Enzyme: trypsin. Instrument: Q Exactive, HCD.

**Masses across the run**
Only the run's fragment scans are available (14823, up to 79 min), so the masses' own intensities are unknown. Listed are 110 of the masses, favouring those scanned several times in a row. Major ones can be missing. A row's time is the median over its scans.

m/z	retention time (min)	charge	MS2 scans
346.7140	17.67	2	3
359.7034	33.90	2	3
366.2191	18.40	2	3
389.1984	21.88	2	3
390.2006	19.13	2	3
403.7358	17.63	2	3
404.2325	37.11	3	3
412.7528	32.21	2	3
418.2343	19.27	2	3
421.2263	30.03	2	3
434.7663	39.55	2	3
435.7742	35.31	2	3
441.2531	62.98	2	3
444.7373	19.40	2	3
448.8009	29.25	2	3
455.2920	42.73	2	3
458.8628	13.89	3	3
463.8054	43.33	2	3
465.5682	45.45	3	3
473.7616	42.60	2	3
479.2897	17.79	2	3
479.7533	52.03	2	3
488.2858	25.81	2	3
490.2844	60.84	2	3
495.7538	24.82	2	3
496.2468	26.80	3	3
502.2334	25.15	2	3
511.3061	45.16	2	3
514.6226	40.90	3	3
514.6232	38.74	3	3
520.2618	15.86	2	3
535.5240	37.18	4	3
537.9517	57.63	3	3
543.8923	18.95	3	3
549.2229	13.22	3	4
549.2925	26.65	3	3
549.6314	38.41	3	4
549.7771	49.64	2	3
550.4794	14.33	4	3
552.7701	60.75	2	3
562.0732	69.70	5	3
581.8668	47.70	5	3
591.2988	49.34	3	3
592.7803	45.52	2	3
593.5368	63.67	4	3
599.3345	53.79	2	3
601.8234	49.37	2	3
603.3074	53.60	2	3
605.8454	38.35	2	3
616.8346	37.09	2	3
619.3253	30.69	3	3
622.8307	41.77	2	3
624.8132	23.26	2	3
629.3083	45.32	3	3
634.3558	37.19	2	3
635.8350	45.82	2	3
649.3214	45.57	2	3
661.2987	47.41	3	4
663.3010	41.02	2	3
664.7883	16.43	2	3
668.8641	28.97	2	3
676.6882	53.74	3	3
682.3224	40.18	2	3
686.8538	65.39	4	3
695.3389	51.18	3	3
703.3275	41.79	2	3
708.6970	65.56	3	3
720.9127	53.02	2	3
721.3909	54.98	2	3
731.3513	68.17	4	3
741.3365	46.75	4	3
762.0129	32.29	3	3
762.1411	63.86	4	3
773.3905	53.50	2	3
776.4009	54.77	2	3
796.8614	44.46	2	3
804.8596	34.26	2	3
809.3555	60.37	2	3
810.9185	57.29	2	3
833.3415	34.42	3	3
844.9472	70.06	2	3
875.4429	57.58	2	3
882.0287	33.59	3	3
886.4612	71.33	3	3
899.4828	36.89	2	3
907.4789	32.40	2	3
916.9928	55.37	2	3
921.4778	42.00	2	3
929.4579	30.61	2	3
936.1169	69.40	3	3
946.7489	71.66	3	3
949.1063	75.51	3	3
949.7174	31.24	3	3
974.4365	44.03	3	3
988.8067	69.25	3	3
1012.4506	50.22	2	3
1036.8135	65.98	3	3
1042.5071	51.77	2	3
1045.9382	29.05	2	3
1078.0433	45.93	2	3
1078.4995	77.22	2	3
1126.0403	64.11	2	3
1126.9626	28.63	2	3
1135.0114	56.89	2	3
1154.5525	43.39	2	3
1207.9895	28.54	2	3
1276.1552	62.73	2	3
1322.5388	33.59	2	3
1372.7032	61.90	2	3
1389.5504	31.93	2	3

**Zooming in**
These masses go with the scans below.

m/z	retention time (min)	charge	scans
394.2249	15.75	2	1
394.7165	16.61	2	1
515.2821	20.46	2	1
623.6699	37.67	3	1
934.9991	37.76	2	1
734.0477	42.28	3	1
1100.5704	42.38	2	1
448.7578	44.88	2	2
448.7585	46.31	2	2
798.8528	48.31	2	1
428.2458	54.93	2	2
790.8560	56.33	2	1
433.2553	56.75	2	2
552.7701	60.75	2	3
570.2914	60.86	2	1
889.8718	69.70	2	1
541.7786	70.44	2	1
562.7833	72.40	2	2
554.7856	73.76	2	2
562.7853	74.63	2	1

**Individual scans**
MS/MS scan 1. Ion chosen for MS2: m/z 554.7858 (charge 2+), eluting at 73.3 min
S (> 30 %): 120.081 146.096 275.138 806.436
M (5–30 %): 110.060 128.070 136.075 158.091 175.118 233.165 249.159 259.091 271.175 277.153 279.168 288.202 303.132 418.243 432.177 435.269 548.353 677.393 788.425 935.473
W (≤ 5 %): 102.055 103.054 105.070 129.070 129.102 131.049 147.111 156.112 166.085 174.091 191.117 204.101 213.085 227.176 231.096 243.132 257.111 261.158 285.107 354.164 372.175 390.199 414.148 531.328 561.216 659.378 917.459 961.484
Fragment annotation: 175.118: y1 +R, 288.202: y2 +L, 435.269: y3 +F, 548.353: y4 +L, 677.393: y5 +E, 806.436: y6 +E, 935.473: y7 +E, 174.091: b1 +[Delta:H(2)C(2)]-F, 303.132: b2 +E, 432.177: b3 +E, 561.216: b4 +E, 158.091: y1-NH3, 271.175: y2-NH3, 418.243: y3-NH3, 531.328: y4-NH3, 659.378: y5-H2O, 788.425: y6-H2O, 917.459: y7-H2O, 146.096: a1, 275.138: a2, 231.096: internal EE-CO, 233.165: internal LF-CO, 243.132: internal EL, 259.091: internal EE, 261.158: internal LF, 354.164: internal EEL-H2O, 372.175: internal EEL, 390.199: internal ELF, 102.055: Imm-E, 120.081: Imm-F
Putative peptide: [Delta:H(2)C(2)]-FEEELFLR
Match confidence: 90%

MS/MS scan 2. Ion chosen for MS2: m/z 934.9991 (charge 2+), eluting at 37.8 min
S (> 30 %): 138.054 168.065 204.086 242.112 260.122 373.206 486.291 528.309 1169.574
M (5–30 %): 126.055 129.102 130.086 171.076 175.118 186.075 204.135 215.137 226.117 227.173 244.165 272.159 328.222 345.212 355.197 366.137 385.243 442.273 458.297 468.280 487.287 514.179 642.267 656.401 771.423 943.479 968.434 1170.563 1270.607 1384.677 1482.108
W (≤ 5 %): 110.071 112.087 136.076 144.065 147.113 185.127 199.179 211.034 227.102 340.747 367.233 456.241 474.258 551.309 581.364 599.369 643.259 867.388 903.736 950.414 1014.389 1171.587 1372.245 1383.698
Fragment annotation: 147.113: y1 +K, 204.135: y2 +G, 528.309: y6, 656.401: y7 +K, 771.423: y8 +D, 943.479: y10 +GD, 1169.574: y12 +PE, 1270.607: y13 +T, 1383.698: y14 +I, 260.122: b3 +TSA, 373.206: b4 +I, 486.291: b5 +L, 599.369: b6 +I, 129.102: y1-H2O, 130.086: y1-NH3, 171.076: b2-H2O, 242.112: b3-H2O, 355.197: b4-H2O, 468.280: b5-H2O, 581.364: b6-H2O, 345.212: a4, 458.297: a5, 185.127: internal AI, 199.179: internal IL-CO, 215.137: internal IT, 226.117: internal PGA, 227.102: internal PE, 227.173: internal IL, 272.159: internal SAI, 328.222: internal LIT, 385.243: internal SAIL, 642.267: internal PEGDDK
Putative peptide: TSAILITPEGDDKPGAVGK
Match confidence: 99%

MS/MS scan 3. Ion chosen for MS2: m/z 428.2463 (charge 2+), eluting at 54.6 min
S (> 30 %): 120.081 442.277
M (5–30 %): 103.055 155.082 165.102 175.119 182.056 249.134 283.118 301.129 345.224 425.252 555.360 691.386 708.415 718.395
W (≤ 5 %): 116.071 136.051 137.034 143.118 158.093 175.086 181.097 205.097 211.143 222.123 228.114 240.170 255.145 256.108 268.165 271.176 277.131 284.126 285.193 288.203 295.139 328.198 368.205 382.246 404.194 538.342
Fragment annotation: 175.119: y1 +R, 288.203: y2 +I, 345.224: y3 +G, 442.277: y4 +P, 555.360: y5 +L, 708.415: y6 +H[Oxidation], 301.129: b2 +FH[Oxidation], 158.093: y1-NH3, 271.176: y2-NH3, 328.198: y3-NH3, 425.252: y4-NH3, 691.386: y6-NH3, 283.118: b2-H2O, 155.082: internal PG, 211.143: internal LP, 268.165: internal LPG, 120.081: Imm-F
Putative peptide: FH[Oxidation]LPGIR
Match confidence: 90%

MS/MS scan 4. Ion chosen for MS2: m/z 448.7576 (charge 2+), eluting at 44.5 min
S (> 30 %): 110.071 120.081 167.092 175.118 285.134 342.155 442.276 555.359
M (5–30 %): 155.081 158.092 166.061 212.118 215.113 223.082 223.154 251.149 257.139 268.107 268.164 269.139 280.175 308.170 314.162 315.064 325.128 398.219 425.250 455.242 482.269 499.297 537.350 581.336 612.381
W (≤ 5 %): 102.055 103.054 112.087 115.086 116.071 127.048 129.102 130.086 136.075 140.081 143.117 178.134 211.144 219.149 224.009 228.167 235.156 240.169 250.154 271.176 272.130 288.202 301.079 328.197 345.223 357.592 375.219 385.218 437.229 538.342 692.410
Relative to scan 3, the neutral mass is about 41.02 Da heavier. Recurring here: that scan's y1, y2, y3, y4 and y5. Moved by the same mass: scan 3's b2 to 342.155.
Fragment annotation: 175.118: y1 +R, 288.202: y2 +I, 345.223: y3 +G, 442.276: y4 +P, 555.359: y5 +L, 375.219: y6++ +H[Carbamidomethyl], 342.155: b2 +FH[Carbamidomethyl], 455.242: b3 +L, 158.092: y1-NH3, 271.176: y2-NH3, 328.197: y3-NH3, 425.250: y4-NH3, 437.229: b3-H2O, 314.162: a2, 155.081: internal PG, 211.144: internal LP, 268.164: internal LPG, 280.175: internal H[Carbamidomethyl]L-CO, 308.170: internal H[Carbamidomethyl]L, 110.071: Imm-H, 112.087: Imm-R-NH3, 120.081: Imm-F
Putative peptide: FH[Carbamidomethyl]LPGIR
Match confidence: 55%
Could also be: [Carbamidomethyl]-FHLPGIR (15%)
Localization is not certain.

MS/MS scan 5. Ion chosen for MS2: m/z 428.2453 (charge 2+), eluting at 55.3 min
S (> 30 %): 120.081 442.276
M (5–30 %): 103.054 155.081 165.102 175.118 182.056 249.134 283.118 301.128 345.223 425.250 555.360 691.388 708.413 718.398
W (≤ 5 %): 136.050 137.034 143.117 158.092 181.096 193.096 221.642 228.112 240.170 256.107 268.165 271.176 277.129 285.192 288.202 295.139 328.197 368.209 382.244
The same precursor as scan 3. The peaks in common include that scan's b2, y1, y2, y3, y4, y5 and y6.
Fragment annotation: 175.118: y1 +R, 288.202: y2 +I, 345.223: y3 +G, 442.276: y4 +P, 221.642: y4++, 555.360: y5 +L, 708.413: y6 +H[Oxidation], 301.128: b2 +FH[Oxidation], 158.092: y1-NH3, 271.176: y2-NH3, 328.197: y3-NH3, 425.250: y4-NH3, 691.388: y6-NH3, 283.118: b2-H2O, 155.081: internal PG, 268.165: internal LPG, 120.081: Imm-F
Putative peptide: FH[Oxidation]LPGIR
Match confidence: 90%

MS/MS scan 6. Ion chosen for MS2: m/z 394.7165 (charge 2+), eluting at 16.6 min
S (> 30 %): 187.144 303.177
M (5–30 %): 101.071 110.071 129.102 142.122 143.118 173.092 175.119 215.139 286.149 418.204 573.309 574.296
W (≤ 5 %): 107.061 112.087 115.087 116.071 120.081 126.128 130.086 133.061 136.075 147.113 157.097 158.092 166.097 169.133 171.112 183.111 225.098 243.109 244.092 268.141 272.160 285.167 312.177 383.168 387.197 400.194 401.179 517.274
Fragment annotation: 175.119: y1 +R, 303.177: y2 +Q, 418.204: y3 +N[Deamidated], 517.274: y4 +V, 574.296: y5 +G, 215.139: b2 +TL, 272.160: b3 +G, 158.092: y1-NH3, 285.167: y2-H2O, 286.149: y2-NH3, 400.194: y3-H2O, 401.179: y3-NH3, 187.144: a2, 129.102: internal GV-CO, 143.118: internal LG-CO, 157.097: internal GV, 171.112: internal LG, 244.092: internal N[Deamidated]Q, 101.071: Imm-Q, 112.087: Imm-R-NH3
Putative peptide: TLGVN[Deamidated]QR
Match confidence: 99%

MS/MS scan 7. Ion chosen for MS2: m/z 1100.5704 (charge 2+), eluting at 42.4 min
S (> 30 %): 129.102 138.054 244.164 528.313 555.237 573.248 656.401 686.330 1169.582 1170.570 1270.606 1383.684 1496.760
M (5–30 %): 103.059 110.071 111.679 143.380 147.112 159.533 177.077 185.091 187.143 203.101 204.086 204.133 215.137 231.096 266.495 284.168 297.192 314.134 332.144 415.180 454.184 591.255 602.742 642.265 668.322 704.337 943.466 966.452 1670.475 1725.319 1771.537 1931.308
Against scan 2, this peptide measures about 331.14 Da heavier. Shared peaks include that scan's y1, y2, y6, y7, y10, y12, y13 and y14. Moved by the same mass: that scan's b3 to 591.255 (b6 here), b4 to 704.337 (b7 here).
Fragment annotation: 147.112: y1 +K, 204.133: y2 +G, 528.313: y6, 656.401: y7 +K, 943.466: y10 +GDD, 1169.582: y12 +PE, 1270.606: y13 +T, 1383.684: y14 +I, 1496.760: y15 +L, 231.096: b2 +TE, 332.144: b3 +T, 591.255: b6 +TSA, 704.337: b7 +I, 129.102: y1-H2O, 314.134: b3-H2O, 415.180: b4-H2O, 573.248: b6-H2O, 686.330: b7-H2O, 203.101: a2, 187.143: internal IT-CO, 215.137: internal IT, 642.265: internal PEGDDK
Putative peptide: TETTSAILITPEGDDKPGAVGK
Match confidence: 99%

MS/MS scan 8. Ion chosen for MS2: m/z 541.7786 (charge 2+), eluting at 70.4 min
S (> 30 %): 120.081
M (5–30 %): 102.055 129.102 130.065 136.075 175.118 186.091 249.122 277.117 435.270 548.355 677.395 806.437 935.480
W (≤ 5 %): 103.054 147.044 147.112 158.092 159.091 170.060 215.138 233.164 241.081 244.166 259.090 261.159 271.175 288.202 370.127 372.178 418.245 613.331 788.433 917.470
Against scan 1, the neutral mass is about 26.01 Da lighter. The peaks in common include scan 1's y1, y2, y3, y4, y5, y6 and y7. Moved by the same mass: scan 1's b2 to 277.117.
Fragment annotation: 175.118: y1 +R, 288.202: y2 +L, 435.270: y3 +F, 548.355: y4 +L, 677.395: y5 +E, 806.437: y6 +E, 935.480: y7 +E, 277.117: b2 +FE, 158.092: y1-NH3, 271.175: y2-NH3, 418.245: y3-NH3, 788.433: y6-H2O, 917.470: y7-H2O, 249.122: a2, 233.164: internal LF-CO, 241.081: internal EE-H2O, 259.090: internal EE, 261.159: internal LF, 372.178: internal EEL, 102.055: Imm-E, 120.081: Imm-F
Putative peptide: FEEELFLR
Match confidence: 99%

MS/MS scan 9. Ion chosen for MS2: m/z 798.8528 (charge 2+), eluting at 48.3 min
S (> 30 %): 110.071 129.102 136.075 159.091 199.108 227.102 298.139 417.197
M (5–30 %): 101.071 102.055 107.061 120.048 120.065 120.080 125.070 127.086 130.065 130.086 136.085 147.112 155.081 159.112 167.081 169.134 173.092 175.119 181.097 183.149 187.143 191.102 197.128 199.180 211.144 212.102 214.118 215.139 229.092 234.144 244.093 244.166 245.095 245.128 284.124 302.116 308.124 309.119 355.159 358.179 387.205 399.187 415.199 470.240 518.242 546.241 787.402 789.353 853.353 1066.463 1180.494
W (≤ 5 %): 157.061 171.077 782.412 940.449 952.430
Fragment annotation: 120.065: y1 +T, 191.102: y2 +A, 417.197: y4 +PE, 155.081: b2 +GP, 302.116: b3 +M[Oxidation], 415.199: b4 +I, 546.241: b5 +M, 853.353: b8 +SGY, 952.430: b9 +V, 1066.463: b10 +N, 102.055: y1-H2O, 173.092: y2-H2O, 399.187: y4-H2O, 789.353: b8-CH4SO, 127.086: a2, 387.205: a4, 518.242: a5, 298.139: internal PEA, 308.124: internal SGY, 358.179: internal PM[Oxidation]I, 136.075: Imm-Y
Putative peptide: GPM[Oxidation]IMSGYVNNPEAT
Match confidence: 90%
Could also be: GP[Oxidation]MIMSGYVNNPEAT (5%)
Localization is not certain.

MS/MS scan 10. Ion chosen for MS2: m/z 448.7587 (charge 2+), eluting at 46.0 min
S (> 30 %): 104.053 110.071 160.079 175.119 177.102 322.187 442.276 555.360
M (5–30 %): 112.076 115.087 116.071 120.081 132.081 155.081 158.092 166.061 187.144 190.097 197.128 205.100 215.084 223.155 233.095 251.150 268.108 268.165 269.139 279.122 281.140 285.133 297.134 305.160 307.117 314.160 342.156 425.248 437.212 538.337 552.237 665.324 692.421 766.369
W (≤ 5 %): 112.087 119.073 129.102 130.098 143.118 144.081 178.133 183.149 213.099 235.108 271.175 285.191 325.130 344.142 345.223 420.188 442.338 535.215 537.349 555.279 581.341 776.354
Compared with scan 3, the neutral mass is about 41.02 Da heavier. Recurring here: that scan's y1, y3, y4 and y5. Shifted by that mass: that scan's b2 to 342.156.
Fragment annotation: 175.119: y1 +R, 345.223: y3 +GI, 442.276: y4 +P, 555.360: y5 +L, 692.421: y6 +H, 342.156: b2 +[Carbamidomethyl]-FH, 305.160: b5++ +LPG, 158.092: y1-NH3, 271.175: y2-NH3, 425.248: y4-NH3, 538.337: y5-NH3, 177.102: a1, 314.160: a2, 268.165: internal LPG, 110.071: Imm-H, 112.087: Imm-R-NH3, 120.081: Imm-F
Putative peptide: [Carbamidomethyl]-FHLPGIR
Match confidence: 85%

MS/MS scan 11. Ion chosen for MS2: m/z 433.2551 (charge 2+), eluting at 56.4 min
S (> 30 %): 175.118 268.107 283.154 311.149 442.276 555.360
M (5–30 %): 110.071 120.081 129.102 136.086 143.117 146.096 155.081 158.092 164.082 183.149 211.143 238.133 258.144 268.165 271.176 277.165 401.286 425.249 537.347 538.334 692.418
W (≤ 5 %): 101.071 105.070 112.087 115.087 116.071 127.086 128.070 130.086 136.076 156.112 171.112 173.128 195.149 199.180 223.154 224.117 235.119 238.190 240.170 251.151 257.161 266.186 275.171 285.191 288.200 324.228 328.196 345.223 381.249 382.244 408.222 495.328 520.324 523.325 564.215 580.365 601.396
Against scan 10, this peptide measures about 31.01 Da lighter. Shared peaks include scan 10's y1, y3, y4, y5 and y6. Shifted by that mass: scan 10's b2 to 311.149.
Fragment annotation: 175.118: y1 +R, 288.200: y2 +I, 345.223: y3 +G, 442.276: y4 +P, 555.360: y5 +L, 692.418: y6 +H, 311.149: b2 +[Delta:H(2)C(2)]-FH, 158.092: y1-NH3, 271.176: y2-NH3, 328.196: y3-NH3, 425.249: y4-NH3, 538.334: y5-NH3, 146.096: a1, 283.154: a2, 127.086: internal PG-CO, 143.117: internal GI-CO, 155.081: internal PG, 171.112: internal GI, 183.149: internal LP-CO, 211.143: internal LP, 223.154: internal HL-CO, 251.151: internal HL, 268.165: internal LPG, 381.249: internal LPGI, 110.071: Imm-H, 112.087: Imm-R-NH3, 120.081: Imm-F
Putative peptide: [Delta:H(2)C(2)]-FHLPGIR
Match confidence: 90%

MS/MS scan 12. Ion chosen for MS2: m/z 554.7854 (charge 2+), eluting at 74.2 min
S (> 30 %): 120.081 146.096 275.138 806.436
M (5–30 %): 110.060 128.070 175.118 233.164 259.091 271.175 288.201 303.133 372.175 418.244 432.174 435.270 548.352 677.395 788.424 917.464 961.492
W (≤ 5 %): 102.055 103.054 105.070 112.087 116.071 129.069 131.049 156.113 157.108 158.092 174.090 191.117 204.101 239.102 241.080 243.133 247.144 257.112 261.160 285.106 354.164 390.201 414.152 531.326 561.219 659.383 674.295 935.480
Same precursor as scan 1. Shared peaks include that scan's b4, y1, y2, y3, y4, y5, y6 and y7.
Fragment annotation: 175.118: y1 +R, 288.201: y2 +L, 435.270: y3 +F, 548.352: y4 +L, 677.395: y5 +E, 806.436: y6 +E, 935.480: y7 +E, 174.090: b1 +[Delta:H(2)C(2)]-F, 303.133: b2 +E, 432.174: b3 +E, 561.219: b4 +E, 674.295: b5 +L, 157.108: y1-H2O, 158.092: y1-NH3, 271.175: y2-NH3, 418.244: y3-NH3, 531.326: y4-NH3, 659.383: y5-H2O, 788.424: y6-H2O, 917.464: y7-H2O, 146.096: a1, 275.138: a2, 233.164: internal LF-CO, 241.080: internal EE-H2O, 243.133: internal EL, 259.091: internal EE, 261.160: internal LF, 354.164: internal EEL-H2O, 372.175: internal EEL, 390.201: internal ELF, 102.055: Imm-E, 112.087: Imm-R-NH3, 120.081: Imm-F
Putative peptide: [Delta:H(2)C(2)]-FEEELFLR
Match confidence: 90%

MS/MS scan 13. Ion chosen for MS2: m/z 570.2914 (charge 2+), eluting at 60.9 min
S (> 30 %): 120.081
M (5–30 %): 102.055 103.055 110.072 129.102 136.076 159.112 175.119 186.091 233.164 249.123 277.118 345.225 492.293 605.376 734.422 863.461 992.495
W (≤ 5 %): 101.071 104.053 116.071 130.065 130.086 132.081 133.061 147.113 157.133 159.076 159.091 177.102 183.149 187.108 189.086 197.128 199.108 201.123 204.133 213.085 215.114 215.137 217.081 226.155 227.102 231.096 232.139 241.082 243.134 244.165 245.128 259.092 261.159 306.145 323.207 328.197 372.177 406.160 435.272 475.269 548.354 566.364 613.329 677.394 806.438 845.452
Fragment annotation: -
Putative peptide: unidentified

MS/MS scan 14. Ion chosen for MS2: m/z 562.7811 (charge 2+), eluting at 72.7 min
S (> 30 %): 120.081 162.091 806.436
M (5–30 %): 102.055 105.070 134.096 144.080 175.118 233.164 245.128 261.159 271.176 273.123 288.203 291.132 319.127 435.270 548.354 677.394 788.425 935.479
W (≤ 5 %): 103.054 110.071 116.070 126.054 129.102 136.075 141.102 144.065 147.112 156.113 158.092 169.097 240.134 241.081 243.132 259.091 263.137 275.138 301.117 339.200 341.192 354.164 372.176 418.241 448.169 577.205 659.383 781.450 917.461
Against scan 8, the neutral mass is about 42.01 Da heavier. The peaks in common include that scan's y1, y2, y3, y4, y5, y6 and y7. Moved by the same mass: scan 8's b2 to 319.127.
Fragment annotation: 175.118: y1 +R, 288.203: y2 +L, 435.270: y3 +F, 548.354: y4 +L, 677.394: y5 +E, 339.200: y5++, 806.436: y6 +E, 935.479: y7 +E, 319.127: b2 +[Acetyl]-FE, 448.169: b3 +E, 158.092: y1-NH3, 271.176: y2-NH3, 418.241: y3-NH3, 659.383: y5-H2O, 788.425: y6-H2O, 917.461: y7-H2O, 301.117: b2-H2O, 162.091: a1, 291.132: a2, 233.164: internal LF-CO, 241.081: internal EE-H2O, 243.132: internal EL, 259.091: internal EE, 261.159: internal LF, 354.164: internal EEL-H2O, 372.176: internal EEL, 102.055: Imm-E, 120.081: Imm-F
Putative peptide: [Acetyl]-FEEELFLR
Match confidence: 85%

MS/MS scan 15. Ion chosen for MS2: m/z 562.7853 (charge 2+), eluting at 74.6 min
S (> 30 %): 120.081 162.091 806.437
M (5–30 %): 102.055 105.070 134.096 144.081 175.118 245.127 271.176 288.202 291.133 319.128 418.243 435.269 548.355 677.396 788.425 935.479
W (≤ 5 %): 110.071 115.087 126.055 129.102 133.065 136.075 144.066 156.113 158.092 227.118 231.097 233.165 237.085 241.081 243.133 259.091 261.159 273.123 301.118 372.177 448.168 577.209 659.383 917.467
The same precursor as scan 14, but 2 min later. Shared peaks include scan 14's b3, y1, y2, y3, y4, y5, y6 and y7.
Fragment annotation: 175.118: y1 +R, 288.202: y2 +L, 435.269: y3 +F, 548.355: y4 +L, 677.396: y5 +E, 806.437: y6 +E, 935.479: y7 +E, 319.128: b2 +[Acetyl]-FE, 448.168: b3 +E, 577.209: b4 +E, 158.092: y1-NH3, 271.176: y2-NH3, 418.243: y3-NH3, 659.383: y5-H2O, 788.425: y6-H2O, 917.467: y7-H2O, 301.118: b2-H2O, 162.091: a1, 291.133: a2, 231.097: internal EE-CO, 233.165: internal LF-CO, 241.081: internal EE-H2O, 243.133: internal EL, 259.091: internal EE, 261.159: internal LF, 372.177: internal EEL, 102.055: Imm-E, 120.081: Imm-F
Putative peptide: [Acetyl]-FEEELFLR
Match confidence: 85%

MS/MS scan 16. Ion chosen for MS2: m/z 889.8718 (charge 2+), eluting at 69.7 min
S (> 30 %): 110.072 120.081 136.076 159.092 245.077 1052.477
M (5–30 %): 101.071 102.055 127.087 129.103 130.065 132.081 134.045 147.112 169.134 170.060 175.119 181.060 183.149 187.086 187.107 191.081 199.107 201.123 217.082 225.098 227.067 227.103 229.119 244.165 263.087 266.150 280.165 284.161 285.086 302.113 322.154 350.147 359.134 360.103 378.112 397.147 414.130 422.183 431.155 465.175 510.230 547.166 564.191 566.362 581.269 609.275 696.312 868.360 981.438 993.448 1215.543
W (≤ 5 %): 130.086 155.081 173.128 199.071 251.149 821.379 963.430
Fragment annotation: 134.045: y1 +D, 263.087: y2 +E, 378.112: y3 +D, 564.191: y4 +W, 359.134: b3 +DGW, 609.275: b5 +LH, 696.312: b6 +S, 868.360: b8 +GD, 981.438: b9 +I, 1052.477: b10 +A, 1215.543: b11 +Y, 245.077: y2-H2O, 360.103: y3-H2O, 963.430: b9-H2O, 201.123: internal DI-CO, 225.098: internal HS, 229.119: internal DI, 251.149: internal LH, 302.113: internal WD, 322.154: internal YW-CO, 350.147: internal YW, 397.147: internal HSGD, 431.155: internal WDE, 465.175: internal YWD, 102.055: Imm-E, 110.072: Imm-H, 136.076: Imm-Y, 159.092: Imm-W
Putative peptide: DGWLHSGDIAYWDED
Match confidence: 50%
Could also be: DGWLHSGDLAYWDED (50%)
I/L variants: identical fragment masses.

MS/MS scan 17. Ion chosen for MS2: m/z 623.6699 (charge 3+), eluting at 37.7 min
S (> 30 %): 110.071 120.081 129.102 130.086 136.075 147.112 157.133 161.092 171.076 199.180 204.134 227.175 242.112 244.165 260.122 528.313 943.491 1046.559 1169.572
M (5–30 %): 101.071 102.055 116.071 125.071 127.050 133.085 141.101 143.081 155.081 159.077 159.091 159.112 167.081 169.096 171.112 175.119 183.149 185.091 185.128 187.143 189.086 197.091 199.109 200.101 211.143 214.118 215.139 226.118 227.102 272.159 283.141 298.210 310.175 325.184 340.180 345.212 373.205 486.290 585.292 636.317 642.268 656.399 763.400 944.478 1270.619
The same neutral mass as scan 2, in a different charge state and at about the same time. The peaks in common include scan 2's b5, y1, y2, y6, y7, y10, y12 and y13.
Fragment annotation: 147.112: y1 +K, 204.134: y2 +G, 528.313: y6, 656.399: y7 +K, 943.491: y10 +GDD, 1169.572: y12 +PE, 585.292: y12++, 1270.619: y13 +T, 189.086: b2 +TS, 260.122: b3 +A, 373.205: b4 +I, 486.290: b5 +L, 129.102: y1-H2O, 130.086: y1-NH3, 171.076: b2-H2O, 242.112: b3-H2O, 161.092: a2, 345.212: a4, 226.118: internal PGA, 272.159: internal SAI, 298.210: internal AIL, 325.184: internal PGAV, 642.268: internal PEGDDK, 102.055: Imm-E
Putative peptide: TSAILITPEGDDKPGAVGK
Match confidence: 99%

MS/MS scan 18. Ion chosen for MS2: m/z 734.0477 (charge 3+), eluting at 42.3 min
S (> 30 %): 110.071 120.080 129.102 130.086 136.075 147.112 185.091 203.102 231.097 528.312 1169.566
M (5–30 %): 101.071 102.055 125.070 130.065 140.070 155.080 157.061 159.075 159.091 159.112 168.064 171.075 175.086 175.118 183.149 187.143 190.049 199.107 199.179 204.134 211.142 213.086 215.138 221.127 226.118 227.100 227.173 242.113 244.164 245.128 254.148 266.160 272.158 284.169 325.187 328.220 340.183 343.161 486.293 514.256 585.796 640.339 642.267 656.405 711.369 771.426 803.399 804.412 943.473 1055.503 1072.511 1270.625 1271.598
The same neutral mass as scan 7, at another charge and at about the same time. The peaks in common include that scan's b2, y1, y2, y6, y7, y10, y12 and y13.
Fragment annotation: 147.112: y1 +K, 204.134: y2 +G, 528.312: y6, 656.405: y7 +K, 771.426: y8 +D, 943.473: y10 +GD, 1072.511: y11 +E, 1169.566: y12 +P, 1270.625: y13 +T, 231.097: b2 +TE, 129.102: y1-H2O, 130.086: y1-NH3, 1055.503: y11-NH3, 213.086: b2-H2O, 203.102: a2, 226.118: internal PGA, 254.148: internal SAI-H2O, 272.158: internal SAI, 325.187: internal PGAV, 328.220: internal LIT, 642.267: internal PEGDDK, 102.055: Imm-E
Putative peptide: TETTSAILITPEGDDKPGAVGK
Match confidence: 90%

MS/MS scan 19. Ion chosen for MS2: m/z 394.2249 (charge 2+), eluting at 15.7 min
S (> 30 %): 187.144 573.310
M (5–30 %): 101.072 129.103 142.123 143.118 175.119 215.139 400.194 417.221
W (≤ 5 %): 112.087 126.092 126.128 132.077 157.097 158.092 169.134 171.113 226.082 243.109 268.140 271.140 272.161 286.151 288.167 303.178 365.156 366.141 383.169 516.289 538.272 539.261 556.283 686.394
Relative to scan 6, this peptide measures about 0.98 Da lighter. The peaks in common include scan 6's b2, b3, y1 and y2. Shifted by that mass: that scan's y3 to 417.221, y4 to 516.289, y5 to 573.310.
Fragment annotation: 175.119: y1 +R, 303.178: y2 +Q, 417.221: y3 +N, 516.289: y4 +V, 573.310: y5 +G, 686.394: y6 +L, 215.139: b2 +TL, 272.161: b3 +G, 158.092: y1-NH3, 286.151: y2-NH3, 400.194: y3-NH3, 556.283: y5-NH3, 187.144: a2, 129.103: internal GV-CO, 143.118: internal LG-CO, 157.097: internal GV, 171.113: internal LG, 243.109: internal NQ, 271.140: internal GVN, 101.072: Imm-Q, 112.087: Imm-R-NH3
Putative peptide: TLGVNQR
Match confidence: 99%

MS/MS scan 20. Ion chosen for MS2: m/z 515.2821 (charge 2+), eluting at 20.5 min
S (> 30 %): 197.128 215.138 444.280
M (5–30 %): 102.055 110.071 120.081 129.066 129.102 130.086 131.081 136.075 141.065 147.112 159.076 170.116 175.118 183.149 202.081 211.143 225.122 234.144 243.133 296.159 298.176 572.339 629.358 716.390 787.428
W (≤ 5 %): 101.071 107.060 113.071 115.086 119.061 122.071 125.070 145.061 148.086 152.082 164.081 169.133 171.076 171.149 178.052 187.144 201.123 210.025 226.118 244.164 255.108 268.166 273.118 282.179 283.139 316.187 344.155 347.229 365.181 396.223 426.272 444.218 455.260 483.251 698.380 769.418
Fragment annotation: 147.112: y1 +K, 234.144: y2 +S, 347.229: y3 +L, 444.280: y4 +P, 572.339: y6 +GA, 629.358: y7 +G, 716.390: y8 +S, 787.428: y9 +A, 243.133: b2 +EI, 129.102: y1-H2O, 130.086: y1-NH3, 426.272: y4-H2O, 698.380: y8-H2O, 769.418: y9-H2O, 225.122: b2-H2O, 296.159: b3-H2O, 102.055: a1, 215.138: a2, 101.071: internal GA-CO, 129.066: internal GA, 131.081: internal AS-CO, 141.065: internal AS-H2O, 145.061: internal SG, 159.076: internal AS, 183.149: internal PL-CO, 201.123: internal LS, 202.081: internal SGG, 211.143: internal PL, 226.118: internal GAP, 273.118: internal ASGG, 282.179: internal APL, 283.139: internal GGAP, 298.176: internal PLS
Putative peptide: EIASGGAPLSK
Match confidence: 99%

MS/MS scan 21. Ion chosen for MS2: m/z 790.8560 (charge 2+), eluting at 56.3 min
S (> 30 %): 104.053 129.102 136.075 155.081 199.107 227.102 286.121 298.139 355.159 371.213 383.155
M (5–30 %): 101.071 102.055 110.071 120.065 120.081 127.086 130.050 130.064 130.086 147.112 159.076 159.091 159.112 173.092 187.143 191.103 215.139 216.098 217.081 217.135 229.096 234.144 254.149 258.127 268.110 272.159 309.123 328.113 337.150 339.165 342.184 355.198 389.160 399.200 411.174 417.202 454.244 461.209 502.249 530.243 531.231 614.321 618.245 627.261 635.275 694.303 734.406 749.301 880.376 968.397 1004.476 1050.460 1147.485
Against scan 9, this peptide measures about 15.99 Da lighter. Shared peaks include scan 9's b2, y1, y2 and y4. Moved by the same mass: that scan's b3 to 286.121, b4 to 399.200, b5 to 530.243, b10 to 1050.460.
Fragment annotation: 120.065: y1 +T, 191.103: y2 +A, 417.202: y4 +PE, 531.231: y5 +N, 155.081: b2 +GP, 286.121: b3 +M, 399.200: b4 +I, 530.243: b5 +M, 1050.460: b10, 102.055: y1-H2O, 173.092: y2-H2O, 268.110: b3-H2O, 1147.485: b11-NH3, 127.086: a2, 258.127: a3, 371.213: a4, 502.249: a5, 298.139: internal PEA, 342.184: internal PMI, 104.053: Imm-M, 136.075: Imm-Y
Putative peptide: GPMIMSGYVNNPEAT
Match confidence: 99%

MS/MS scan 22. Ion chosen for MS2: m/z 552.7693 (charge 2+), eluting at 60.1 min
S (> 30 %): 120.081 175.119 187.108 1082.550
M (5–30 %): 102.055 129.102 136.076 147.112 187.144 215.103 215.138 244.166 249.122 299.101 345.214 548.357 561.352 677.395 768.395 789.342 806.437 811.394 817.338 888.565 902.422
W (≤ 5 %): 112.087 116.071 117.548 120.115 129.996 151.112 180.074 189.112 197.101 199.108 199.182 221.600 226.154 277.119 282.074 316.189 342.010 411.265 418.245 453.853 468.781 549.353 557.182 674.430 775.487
Compared with scan 8, the neutral mass is about 21.98 Da heavier. The peaks in common include scan 8's y1, y4, y5 and y6. Moved by the same mass: scan 8's b2 to 299.101.
Fragment annotation: 175.119: y1 +R, 548.357: y4 +LFL, 677.395: y5 +E, 806.437: y6 +E, 299.101: b2 +FE[Cation:Na], 557.182: b4 +EE, 817.338: b6 +LF, 418.245: y3-NH3, 789.342: a6, 102.055: Imm-E, 112.087: Imm-R-NH3, 120.081: Imm-F
Putative peptide: FEEELFLR with a sodium ion in place of a proton (+21.982 Da) (unlocalised)
Match confidence: 90%

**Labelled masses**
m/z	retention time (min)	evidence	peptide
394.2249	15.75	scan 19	TLGVNQR
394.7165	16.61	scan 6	TLGVN[Deamidated]QR
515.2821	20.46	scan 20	EIASGGAPLSK
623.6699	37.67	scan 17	TSAILITPEGDDKPGAVGK
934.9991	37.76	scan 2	TSAILITPEGDDKPGAVGK
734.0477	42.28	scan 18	TETTSAILITPEGDDKPGAVGK
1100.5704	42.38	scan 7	TETTSAILITPEGDDKPGAVGK
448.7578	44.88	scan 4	FH[Carbamidomethyl]LPGIR (uncertain)
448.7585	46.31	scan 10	[Carbamidomethyl]-FHLPGIR
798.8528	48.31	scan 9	GPM[Oxidation]IMSGYVNNPEAT (site uncertain)
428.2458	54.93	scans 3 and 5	FH[Oxidation]LPGIR
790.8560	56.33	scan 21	GPMIMSGYVNNPEAT
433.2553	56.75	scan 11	[Delta:H(2)C(2)]-FHLPGIR
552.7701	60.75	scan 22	FEEELFLR with a sodium ion in place of a proton (+21.982 Da) (unlocalised)
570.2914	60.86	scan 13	unlabelled
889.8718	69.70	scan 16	DGWLHSGDIAYWDED (I or L uncertain)
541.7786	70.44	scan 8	FEEELFLR
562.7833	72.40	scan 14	[Acetyl]-FEEELFLR
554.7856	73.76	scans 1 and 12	[Delta:H(2)C(2)]-FEEELFLR
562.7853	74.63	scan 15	[Acetyl]-FEEELFLR